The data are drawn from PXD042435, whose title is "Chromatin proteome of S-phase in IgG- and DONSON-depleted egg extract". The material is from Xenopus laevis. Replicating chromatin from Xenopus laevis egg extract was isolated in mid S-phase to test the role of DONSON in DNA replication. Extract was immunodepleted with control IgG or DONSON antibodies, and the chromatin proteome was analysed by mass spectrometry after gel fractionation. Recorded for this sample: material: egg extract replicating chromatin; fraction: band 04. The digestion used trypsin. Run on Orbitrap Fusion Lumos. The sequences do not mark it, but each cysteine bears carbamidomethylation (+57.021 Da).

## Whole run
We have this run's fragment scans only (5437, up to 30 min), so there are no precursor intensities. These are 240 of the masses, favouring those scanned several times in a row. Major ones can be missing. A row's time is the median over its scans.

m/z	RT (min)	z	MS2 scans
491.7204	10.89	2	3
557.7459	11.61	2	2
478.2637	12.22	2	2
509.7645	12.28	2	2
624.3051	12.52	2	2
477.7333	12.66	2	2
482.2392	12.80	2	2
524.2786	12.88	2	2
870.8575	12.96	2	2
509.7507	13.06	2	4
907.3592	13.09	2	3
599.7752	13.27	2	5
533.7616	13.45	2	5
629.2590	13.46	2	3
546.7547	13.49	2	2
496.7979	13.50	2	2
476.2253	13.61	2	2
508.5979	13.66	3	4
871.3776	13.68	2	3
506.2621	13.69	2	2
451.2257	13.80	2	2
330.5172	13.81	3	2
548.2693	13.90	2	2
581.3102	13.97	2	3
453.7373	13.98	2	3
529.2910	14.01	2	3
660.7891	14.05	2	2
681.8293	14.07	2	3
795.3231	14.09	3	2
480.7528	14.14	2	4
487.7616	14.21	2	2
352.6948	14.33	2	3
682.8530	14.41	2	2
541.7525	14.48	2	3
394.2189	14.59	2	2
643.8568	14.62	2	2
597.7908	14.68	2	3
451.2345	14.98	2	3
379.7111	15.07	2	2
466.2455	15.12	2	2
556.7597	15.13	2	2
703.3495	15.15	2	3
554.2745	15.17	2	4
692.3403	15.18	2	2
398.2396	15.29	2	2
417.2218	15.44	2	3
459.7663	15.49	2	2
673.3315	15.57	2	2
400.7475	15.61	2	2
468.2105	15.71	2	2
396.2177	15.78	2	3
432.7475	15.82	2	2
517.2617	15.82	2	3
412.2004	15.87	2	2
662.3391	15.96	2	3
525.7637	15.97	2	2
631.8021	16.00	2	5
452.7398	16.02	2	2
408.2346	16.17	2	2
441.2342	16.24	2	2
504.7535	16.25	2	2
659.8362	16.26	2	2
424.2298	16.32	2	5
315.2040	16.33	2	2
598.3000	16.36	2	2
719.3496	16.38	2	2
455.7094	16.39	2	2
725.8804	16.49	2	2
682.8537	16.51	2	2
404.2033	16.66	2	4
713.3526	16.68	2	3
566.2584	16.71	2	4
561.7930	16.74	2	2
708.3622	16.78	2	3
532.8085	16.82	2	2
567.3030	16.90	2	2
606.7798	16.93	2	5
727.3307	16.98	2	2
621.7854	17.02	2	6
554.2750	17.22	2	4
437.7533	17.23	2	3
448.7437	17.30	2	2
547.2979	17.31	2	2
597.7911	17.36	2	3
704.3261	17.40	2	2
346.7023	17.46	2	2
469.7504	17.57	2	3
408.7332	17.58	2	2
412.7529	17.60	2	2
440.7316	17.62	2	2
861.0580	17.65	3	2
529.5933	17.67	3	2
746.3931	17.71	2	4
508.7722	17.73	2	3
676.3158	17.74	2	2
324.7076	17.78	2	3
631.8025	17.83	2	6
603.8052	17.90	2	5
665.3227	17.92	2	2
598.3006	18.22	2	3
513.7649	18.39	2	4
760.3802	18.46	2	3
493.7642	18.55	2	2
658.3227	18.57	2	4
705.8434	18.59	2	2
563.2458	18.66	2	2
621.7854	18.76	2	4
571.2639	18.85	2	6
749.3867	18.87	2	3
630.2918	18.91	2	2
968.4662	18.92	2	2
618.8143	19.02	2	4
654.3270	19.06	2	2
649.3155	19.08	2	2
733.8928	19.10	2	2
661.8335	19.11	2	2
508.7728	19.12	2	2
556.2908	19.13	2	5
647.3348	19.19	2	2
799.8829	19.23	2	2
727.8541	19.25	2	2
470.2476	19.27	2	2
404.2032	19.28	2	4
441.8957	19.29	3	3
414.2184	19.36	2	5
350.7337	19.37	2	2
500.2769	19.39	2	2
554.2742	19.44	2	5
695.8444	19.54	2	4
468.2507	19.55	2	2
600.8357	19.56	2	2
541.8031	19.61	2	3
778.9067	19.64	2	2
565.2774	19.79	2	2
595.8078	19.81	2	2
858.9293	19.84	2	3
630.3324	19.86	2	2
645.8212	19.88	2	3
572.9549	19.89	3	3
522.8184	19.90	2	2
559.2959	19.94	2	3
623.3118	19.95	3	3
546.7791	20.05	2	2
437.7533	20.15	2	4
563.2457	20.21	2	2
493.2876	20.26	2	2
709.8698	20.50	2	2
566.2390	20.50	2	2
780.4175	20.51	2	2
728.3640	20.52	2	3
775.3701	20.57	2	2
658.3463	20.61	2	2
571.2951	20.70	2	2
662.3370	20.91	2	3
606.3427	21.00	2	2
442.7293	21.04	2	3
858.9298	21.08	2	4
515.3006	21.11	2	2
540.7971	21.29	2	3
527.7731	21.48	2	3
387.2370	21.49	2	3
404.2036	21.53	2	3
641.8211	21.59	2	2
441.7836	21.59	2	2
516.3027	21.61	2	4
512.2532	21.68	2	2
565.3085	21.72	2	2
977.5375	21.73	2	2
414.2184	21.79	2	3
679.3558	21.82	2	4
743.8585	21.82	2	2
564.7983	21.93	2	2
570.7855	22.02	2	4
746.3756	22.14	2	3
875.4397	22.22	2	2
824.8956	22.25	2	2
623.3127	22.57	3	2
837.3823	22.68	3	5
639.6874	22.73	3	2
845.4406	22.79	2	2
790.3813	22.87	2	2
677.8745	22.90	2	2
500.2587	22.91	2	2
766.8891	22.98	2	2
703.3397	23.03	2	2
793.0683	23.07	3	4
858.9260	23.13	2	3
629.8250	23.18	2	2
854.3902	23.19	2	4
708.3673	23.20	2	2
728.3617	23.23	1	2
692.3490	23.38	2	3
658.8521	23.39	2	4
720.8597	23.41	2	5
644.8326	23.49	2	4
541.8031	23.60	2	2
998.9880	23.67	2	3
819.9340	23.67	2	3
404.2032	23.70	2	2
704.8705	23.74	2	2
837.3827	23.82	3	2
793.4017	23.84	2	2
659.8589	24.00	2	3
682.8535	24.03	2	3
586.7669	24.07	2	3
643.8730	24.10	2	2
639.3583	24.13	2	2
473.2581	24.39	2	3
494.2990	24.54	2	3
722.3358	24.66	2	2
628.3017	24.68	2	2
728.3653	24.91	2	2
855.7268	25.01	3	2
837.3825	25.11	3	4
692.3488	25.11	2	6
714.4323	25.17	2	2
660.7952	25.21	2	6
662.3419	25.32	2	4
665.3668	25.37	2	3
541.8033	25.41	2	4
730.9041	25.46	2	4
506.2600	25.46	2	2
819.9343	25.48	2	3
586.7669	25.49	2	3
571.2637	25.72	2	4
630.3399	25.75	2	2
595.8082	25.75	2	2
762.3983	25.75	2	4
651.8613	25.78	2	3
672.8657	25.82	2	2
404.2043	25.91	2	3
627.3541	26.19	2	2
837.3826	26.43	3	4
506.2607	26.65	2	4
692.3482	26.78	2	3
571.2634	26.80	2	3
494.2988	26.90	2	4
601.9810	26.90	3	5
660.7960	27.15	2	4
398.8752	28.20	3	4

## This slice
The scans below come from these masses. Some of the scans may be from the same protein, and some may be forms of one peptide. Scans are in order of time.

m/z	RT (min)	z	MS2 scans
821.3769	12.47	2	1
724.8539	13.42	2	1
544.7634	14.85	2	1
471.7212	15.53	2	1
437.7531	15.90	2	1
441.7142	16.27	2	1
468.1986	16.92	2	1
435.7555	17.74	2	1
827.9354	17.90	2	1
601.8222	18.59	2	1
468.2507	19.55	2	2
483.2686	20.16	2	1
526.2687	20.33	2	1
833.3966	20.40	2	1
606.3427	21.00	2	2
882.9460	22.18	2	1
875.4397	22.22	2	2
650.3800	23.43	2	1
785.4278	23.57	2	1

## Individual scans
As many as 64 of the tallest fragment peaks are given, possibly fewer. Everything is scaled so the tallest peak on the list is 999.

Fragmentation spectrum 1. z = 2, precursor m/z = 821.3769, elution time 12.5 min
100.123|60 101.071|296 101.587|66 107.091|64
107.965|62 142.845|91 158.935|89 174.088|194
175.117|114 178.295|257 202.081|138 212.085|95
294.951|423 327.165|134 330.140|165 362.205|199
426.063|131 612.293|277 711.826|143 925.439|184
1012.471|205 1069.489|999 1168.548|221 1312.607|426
Ranked matches:
#1 NSQGSVGSGQQSYSQK [0.99]
Source protein: Kinesin-like protein KIF14 (kif14l.L, A0A8J0THU8)
Ions assigned:
y10	1069.489
y13	1312.607
imm. Q	101.071
y5	612.293
y11	1168.548
y9	1012.471
y3	362.205
a2	174.088
y8	925.439
b3	330.140
y14-H2O²⁺	711.826
b2	202.081

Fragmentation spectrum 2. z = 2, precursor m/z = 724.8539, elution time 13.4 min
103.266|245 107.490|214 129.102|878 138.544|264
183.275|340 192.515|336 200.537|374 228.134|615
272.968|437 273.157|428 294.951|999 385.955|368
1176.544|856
Ranked matches:
#1 KGSPDKMAEMQAR [0.60]
Source protein: Kinesin-like protein (kif3a.S, A0A8J0URZ0), if the peptide is right
Ions assigned:
y10	1176.544
b3	273.157

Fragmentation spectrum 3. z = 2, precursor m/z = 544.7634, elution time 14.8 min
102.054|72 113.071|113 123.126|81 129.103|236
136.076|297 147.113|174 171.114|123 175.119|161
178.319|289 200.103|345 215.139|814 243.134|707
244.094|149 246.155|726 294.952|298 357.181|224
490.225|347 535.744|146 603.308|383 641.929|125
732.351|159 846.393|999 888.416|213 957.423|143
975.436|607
Ranked matches:
#1 IENEIEDAR [0.99]
Source protein: Kinesin-like protein KIF14 (kif14l.L, A0A8J0THU8)
Ions assigned:
y7	846.393
a2	215.139
y2	246.155
b2	243.134
y8	975.436
y5	603.308
y4	490.225
b3	357.181
y1	175.119
y6	732.351
int(EN)	244.094
y8-H2O	957.423
imm. E	102.054

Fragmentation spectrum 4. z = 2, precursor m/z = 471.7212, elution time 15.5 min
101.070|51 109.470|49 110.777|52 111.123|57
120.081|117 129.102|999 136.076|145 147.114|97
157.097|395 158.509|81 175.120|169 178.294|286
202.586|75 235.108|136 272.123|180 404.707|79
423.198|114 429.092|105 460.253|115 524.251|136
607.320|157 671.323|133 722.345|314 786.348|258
Ranked matches:
#1 GVDFTTM[Oxidation]R [0.99]
Source protein: Kinesin-like protein KIF14 (kif14l.L, A0A8J0THU8)
Ions assigned:
a2	129.102
b2	157.097
y6-CH4SO	722.345
y6	786.348
b3	272.123
y1	175.120
y5-CH4SO	607.320
y4	524.251
y5	671.323
imm. F	120.081
y4-CH4SO	460.253
y3	423.198

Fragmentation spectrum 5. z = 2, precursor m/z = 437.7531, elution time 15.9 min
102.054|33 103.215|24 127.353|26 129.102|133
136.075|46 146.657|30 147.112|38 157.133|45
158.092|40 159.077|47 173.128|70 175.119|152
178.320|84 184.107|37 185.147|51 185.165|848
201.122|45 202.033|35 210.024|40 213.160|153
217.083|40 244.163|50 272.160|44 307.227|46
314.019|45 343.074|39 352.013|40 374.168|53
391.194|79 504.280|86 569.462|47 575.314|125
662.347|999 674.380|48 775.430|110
Ranked matches:
#1 VISALSER [0.99]
Source protein: Kinesin-like protein KIF14 (kif14l.L, A0A8J0THU8)
Ions assigned:
y6	662.347
a2	185.165
b2	213.160
y1	175.119
y5	575.314
y7	775.430
y4	504.280
y3	391.194
int(IS-CO)	173.128
y3-NH3	374.168
int(SA)	159.077
int(IS)	201.122
int(ISA)	272.160
y1-NH3	158.092
int(SE)	217.083
imm. E	102.054

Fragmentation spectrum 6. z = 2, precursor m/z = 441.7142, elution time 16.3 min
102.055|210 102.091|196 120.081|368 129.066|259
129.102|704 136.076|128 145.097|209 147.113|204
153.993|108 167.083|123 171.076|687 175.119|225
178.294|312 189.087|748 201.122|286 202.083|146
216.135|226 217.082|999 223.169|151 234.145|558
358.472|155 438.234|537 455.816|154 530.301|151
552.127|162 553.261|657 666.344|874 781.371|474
Ranked matches:
#1 TDLDGFSK [0.99]
Source protein: Kinesin-like protein KIF14 (kif14l.L, A0A8J0THU8)
Ions assigned:
b2	217.082
y6	666.344
a2	189.087
y1-H2O	129.102
y5	553.261
y2	234.145
y4	438.234
y7	781.371
imm. F	120.081
y2-H2O	216.135
y1	147.113

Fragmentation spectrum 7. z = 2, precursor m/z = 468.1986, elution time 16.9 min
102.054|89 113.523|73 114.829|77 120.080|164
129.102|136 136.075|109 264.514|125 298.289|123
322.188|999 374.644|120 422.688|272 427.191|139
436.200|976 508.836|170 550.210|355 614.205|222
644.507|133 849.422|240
Ranked matches: unassigned

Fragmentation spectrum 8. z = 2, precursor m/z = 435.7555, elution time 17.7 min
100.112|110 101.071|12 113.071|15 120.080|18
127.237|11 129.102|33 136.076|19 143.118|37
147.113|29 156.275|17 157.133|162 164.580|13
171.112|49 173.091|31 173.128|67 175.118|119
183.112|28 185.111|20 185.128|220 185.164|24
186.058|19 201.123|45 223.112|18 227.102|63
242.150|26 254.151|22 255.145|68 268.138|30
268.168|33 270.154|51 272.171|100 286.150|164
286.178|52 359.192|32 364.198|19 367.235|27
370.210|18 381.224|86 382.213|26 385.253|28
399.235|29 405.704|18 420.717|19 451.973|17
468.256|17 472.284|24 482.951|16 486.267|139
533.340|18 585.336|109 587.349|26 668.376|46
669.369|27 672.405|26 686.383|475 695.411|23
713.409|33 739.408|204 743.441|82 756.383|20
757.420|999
Ranked matches: no reliable match

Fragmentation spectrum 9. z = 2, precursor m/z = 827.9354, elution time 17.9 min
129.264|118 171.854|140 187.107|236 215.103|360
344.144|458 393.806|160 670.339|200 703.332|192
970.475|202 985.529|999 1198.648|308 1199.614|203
Ranked matches:
#1 DVELNVPSSEKNPVK [0.90]
Source protein: Kinesin-like protein KIF14 (kif14l.L, A0A8J0THU8)
Ions assigned:
y9	985.529
b3	344.144
b2	215.103
y11	1198.648
a2	187.107
b6	670.339

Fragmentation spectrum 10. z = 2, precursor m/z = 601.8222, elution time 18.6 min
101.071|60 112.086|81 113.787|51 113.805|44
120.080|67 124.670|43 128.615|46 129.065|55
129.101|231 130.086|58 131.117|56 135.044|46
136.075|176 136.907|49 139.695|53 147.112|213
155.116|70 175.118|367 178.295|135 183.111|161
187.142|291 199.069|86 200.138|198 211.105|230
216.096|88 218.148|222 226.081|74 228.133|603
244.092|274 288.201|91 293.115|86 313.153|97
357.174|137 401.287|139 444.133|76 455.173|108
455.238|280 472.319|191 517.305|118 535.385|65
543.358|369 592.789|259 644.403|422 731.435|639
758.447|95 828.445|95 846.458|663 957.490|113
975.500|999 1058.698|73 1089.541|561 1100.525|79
Ranked matches:
#1 INEDSTAALIR [0.99]
Source protein: Kinesin-like protein KIF14 (kif14l.L, A0A8J0THU8)
Ions assigned:
y9	975.500
y8	846.458
y7	731.435
b2	228.133
y10	1089.541
y6	644.403
y5	543.358
y1	175.118
int(NE)	244.092
b2-NH3	211.105
a2	200.138
y4	472.319
y3	401.287
b3	357.174
y9-H2O	957.490
b4-NH3	455.173
y8-H2O	828.445
y2	288.201
int(NE-CO)	216.096
imm. R-NH3	112.086
int(NE-H2O)	226.081

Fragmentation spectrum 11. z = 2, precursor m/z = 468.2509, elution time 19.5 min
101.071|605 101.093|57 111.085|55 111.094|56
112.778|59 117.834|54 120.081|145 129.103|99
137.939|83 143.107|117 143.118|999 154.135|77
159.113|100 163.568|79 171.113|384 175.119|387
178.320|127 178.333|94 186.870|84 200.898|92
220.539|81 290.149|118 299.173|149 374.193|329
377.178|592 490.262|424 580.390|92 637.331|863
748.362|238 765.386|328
Ranked matches:
#1 GLQFISDR [0.99]
Source protein: Kinesin-like protein KIF14 (kif14l.L, A0A8J0THU8)
Ions assigned:
a2	143.118
y5	637.331
imm. Q	101.071
y3	377.178
y4	490.262
y1	175.119
b2	171.113
y6-H2O²⁺	374.193
y6	765.386
y6-NH3	748.362
b3	299.173
imm. F	120.081
y2	290.149

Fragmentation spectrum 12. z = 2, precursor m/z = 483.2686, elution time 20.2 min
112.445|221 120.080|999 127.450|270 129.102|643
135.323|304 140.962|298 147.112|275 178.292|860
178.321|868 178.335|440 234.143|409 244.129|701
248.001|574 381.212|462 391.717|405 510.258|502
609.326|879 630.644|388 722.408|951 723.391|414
Ranked matches:
#1 SGVLVEFSK [0.99]
Source protein: ATP-dependent DNA helicase Q4 (rts, B1WBC8)
Ions assigned:
imm. F	120.080
y6	722.408
y5	609.326
b3	244.129
y1-H2O	129.102
y4	510.258
y3	381.212
y2	234.143
y1	147.112

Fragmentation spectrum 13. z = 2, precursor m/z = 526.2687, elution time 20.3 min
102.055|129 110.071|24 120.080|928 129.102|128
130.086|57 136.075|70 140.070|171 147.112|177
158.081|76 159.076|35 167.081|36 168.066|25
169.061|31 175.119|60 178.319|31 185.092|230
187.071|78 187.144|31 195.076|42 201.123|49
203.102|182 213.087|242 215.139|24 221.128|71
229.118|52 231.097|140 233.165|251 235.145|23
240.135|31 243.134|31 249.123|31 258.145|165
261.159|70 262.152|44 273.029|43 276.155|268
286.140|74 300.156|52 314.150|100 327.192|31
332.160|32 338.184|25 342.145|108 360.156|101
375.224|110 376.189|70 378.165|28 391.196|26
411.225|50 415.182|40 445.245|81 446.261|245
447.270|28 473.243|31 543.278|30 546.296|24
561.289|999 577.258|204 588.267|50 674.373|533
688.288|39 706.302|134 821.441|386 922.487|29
Ranked matches:
#1 ETFIDAVEK [0.99]
Source protein: Kinesin-like protein KIF14 (kif14l.L, A0A8J0THU8)
Ions assigned:
y5	561.289
imm. F	120.080
y6	674.373
y7	821.441
y2	276.155
int(FI-CO)	233.165
y4	446.261
b2-H2O	213.087
a2	203.102
y1	147.112
y2-H2O	258.145
b2	231.097
a1	102.055
y1-H2O	129.102
y3	375.224
b3-H2O	360.156
int(DA)	187.071
int(DAV)	286.140
int(TF-CO)	221.128
int(FI)	261.159
int(FID)	376.189
y1-NH3	130.086
int(IDA)	300.156
int(ID)	229.118
b5-H2O	588.267
y7²⁺	411.225
int(ID-CO)	201.123
int(DAVE)	415.182
int(DA-CO)	159.076
b4-H2O	473.243
int(TF)	249.123
y5-H2O	543.278
y8	922.487
b3	378.165

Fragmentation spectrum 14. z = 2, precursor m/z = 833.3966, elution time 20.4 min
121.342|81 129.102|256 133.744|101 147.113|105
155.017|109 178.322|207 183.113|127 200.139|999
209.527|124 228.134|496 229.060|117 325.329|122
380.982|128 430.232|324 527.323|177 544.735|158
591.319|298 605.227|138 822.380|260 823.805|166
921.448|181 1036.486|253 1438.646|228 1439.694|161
Ranked matches:
#1 NISSDIDVACPVM[Oxidation]TK [0.90]
Source protein: Kinesin-like protein KIF14 (kif14l.L, A0A8J0THU8)
Ions assigned:
a2	200.139
b2	228.134
y5	591.319
y7	822.380
y1-H2O	129.102
y9	1036.486
y13	1438.646
y8	921.448
y1	147.113

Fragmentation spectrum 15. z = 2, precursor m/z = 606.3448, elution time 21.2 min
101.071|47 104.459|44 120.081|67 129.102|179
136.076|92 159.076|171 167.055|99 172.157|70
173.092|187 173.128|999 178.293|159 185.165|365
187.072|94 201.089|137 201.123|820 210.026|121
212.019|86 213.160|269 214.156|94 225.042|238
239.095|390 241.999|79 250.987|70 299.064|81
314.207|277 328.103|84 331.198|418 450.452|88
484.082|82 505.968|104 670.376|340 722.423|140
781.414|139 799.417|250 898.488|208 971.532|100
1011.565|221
Ranked matches:
#1 TVLVEPELPSK [0.99]
Source protein: Centromere protein C (cenpc.L, C8YR60)
Ions assigned:
a2	173.128
b2	201.123
y3	331.198
int(VL-CO)	185.165
y6	670.376
b3	314.207
int(VL)	213.160
y7	799.417
y9	1011.565
y8	898.488
y1-H2O	129.102
y7-H2O	781.414

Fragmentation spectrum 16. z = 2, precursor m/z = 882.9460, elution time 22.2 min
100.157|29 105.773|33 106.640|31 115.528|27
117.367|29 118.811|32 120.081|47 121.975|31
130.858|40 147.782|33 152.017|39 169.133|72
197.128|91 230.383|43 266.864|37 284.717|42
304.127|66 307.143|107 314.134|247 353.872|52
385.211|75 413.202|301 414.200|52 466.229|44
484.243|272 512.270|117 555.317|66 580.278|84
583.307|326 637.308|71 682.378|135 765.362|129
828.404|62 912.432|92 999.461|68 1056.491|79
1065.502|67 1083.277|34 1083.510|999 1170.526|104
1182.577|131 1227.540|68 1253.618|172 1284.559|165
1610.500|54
Ranked matches:
#1 VPTDVAVPSATFSSVCK [0.99]
Source protein: Kinesin-like protein KIF14 (kif14l.L, A0A8J0THU8)
Ions assigned:
y10	1083.510
b6	583.307
b4	413.202
int(PTDVA)	484.243
int(PTD)	314.134
y12	1253.618
b7	682.378
y11	1182.577
b5	512.270
y2	307.143
b2	197.128
y5	580.278
a4	385.211
a2	169.133
y10-H2O	1065.502
imm. F	120.081
Likely interfering peptide: FSSCGGGGGSFGAGGGFGSR, charge 2, m/z 883.37; its peaks: y7 637.308, y9 765.362, y10 912.432, y11 999.461, y12 1056.491, y14 1170.526, y15 1227.540

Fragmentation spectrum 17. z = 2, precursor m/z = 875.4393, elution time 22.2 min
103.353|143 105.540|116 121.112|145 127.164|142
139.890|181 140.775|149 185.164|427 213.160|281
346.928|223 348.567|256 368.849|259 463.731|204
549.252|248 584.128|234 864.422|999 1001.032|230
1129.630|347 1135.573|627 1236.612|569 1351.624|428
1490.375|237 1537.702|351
Ranked matches:
#1 VLDADTGTITTIDCVR [0.90]
Source protein: Centromere protein C (cenpc.L, C8YR60)
Ions assigned:
y7	864.422
y10	1135.573
y11	1236.612
a2	185.164
y14	1537.702
b2	213.160
y4	549.252

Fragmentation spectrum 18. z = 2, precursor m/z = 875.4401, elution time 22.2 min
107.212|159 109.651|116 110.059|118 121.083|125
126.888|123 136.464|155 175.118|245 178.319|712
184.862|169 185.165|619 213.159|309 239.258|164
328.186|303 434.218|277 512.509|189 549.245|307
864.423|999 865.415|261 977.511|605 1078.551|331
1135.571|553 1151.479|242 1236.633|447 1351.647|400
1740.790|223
The same precursor as scan 17 and at about the same time. Recurring here: scan 17's b2, y4, y7, y10 and y11.
Ranked matches:
#1 VLDADTGTITTIDCVR [0.99]
Source protein: Centromere protein C (cenpc.L, C8YR60)
Ions assigned:
y7	864.423
a2	185.165
y8	977.511
y10	1135.571
y11	1236.633
y12	1351.647
y9	1078.551
b2	213.159
y4	549.245
b3	328.186
y3	434.218
y1	175.118

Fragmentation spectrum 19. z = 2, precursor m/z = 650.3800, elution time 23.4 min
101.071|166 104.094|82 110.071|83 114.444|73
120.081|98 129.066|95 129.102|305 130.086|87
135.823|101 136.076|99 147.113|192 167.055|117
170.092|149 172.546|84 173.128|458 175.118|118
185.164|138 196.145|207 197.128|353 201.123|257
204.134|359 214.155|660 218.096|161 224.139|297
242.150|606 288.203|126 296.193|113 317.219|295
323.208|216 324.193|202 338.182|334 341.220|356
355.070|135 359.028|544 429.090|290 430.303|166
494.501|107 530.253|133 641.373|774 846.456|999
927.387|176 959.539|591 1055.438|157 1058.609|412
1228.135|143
Ranked matches:
#1 QLVISEAELLGK [0.99]
Source protein: Kinesin-like protein KIF14 (kif14l.L, A0A8J0THU8)
Ions assigned:
y8	846.456
prec-H2O²⁺	641.373
a2	214.155
b2	242.150
y9	959.539
int(IS-CO)	173.128
y10	1058.609
y2	204.134
b3	341.220
y1-H2O	129.102
b2-H2O	224.139
y3	317.219
int(IS)	201.123
b3-H2O	323.208
b3-NH3	324.193
y1	147.113
y4	430.303
a1	101.071
y1-NH3	130.086

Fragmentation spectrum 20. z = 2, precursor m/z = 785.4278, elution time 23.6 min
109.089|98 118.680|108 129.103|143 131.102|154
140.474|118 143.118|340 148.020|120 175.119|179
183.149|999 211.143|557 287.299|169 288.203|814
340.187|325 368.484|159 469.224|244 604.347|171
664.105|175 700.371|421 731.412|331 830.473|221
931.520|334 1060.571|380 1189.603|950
Ranked matches:
#1 AVPIEETVQSLDIR [0.99]
Source protein: ATP-dependent DNA helicase Q4 (rts, B1WBC8)
Ions assigned:
int(PI-CO)	183.149
y10	1189.603
y2	288.203
int(PI)	211.143
y12²⁺	700.371
y9	1060.571
a2	143.118
y8	931.520
int(PIE)	340.187
y7	830.473
y1	175.119

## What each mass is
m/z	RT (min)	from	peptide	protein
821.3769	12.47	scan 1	NSQGSVGSGQQSYSQK	kif14l.L
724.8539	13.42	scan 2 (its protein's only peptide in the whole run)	KGSPDKMAEMQAR (uncertain)	kif3a.S, if the peptide is right (rests on one peptide)
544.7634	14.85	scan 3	IENEIEDAR	kif14l.L
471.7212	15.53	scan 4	GVDFTTM[Oxidation]R	kif14l.L
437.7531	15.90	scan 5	VISALSER	kif14l.L
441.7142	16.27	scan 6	TDLDGFSK	kif14l.L
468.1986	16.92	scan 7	not assigned	-
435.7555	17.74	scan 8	not assigned	-
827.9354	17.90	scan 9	DVELNVPSSEKNPVK	kif14l.L
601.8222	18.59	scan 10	INEDSTAALIR	kif14l.L
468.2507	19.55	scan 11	GLQFISDR	kif14l.L
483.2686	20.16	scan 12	SGVLVEFSK	rts
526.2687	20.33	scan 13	ETFIDAVEK	kif14l.L
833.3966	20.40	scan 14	NISSDIDVACPVM[Oxidation]TK	kif14l.L
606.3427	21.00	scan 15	TVLVEPELPSK	cenpc.L
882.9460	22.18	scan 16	VPTDVAVPSATFSSVCK	kif14l.L
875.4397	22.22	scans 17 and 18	VLDADTGTITTIDCVR	cenpc.L
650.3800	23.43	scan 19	QLVISEAELLGK	kif14l.L
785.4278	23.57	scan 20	AVPIEETVQSLDIR	rts

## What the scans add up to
- Scans 1, 3, 4, 5, 6, 9, 10, 11, 13, 14, 16 and 19: 12 peptides of Kinesin-like protein KIF14 (kif14l.L, A0A8J0THU8). These scans cover residues 66-80, 136-150, 200-215, 559-566, 631-641, 863-871, 1109-1137, 1289-1297 and 1400-1423 of its 1540 residues.
- Scans 12 and 20: 2 peptides of ATP-dependent DNA helicase Q4 (rts, B1WBC8). These scans cover residues 1198-1211 and 1322-1330 of its 1504 residues.
- Scans 15, 17 and 18: 2 peptides of Centromere protein C (cenpc.L, C8YR60). These scans cover residues 893-903 and 1282-1297 of its 1400 residues.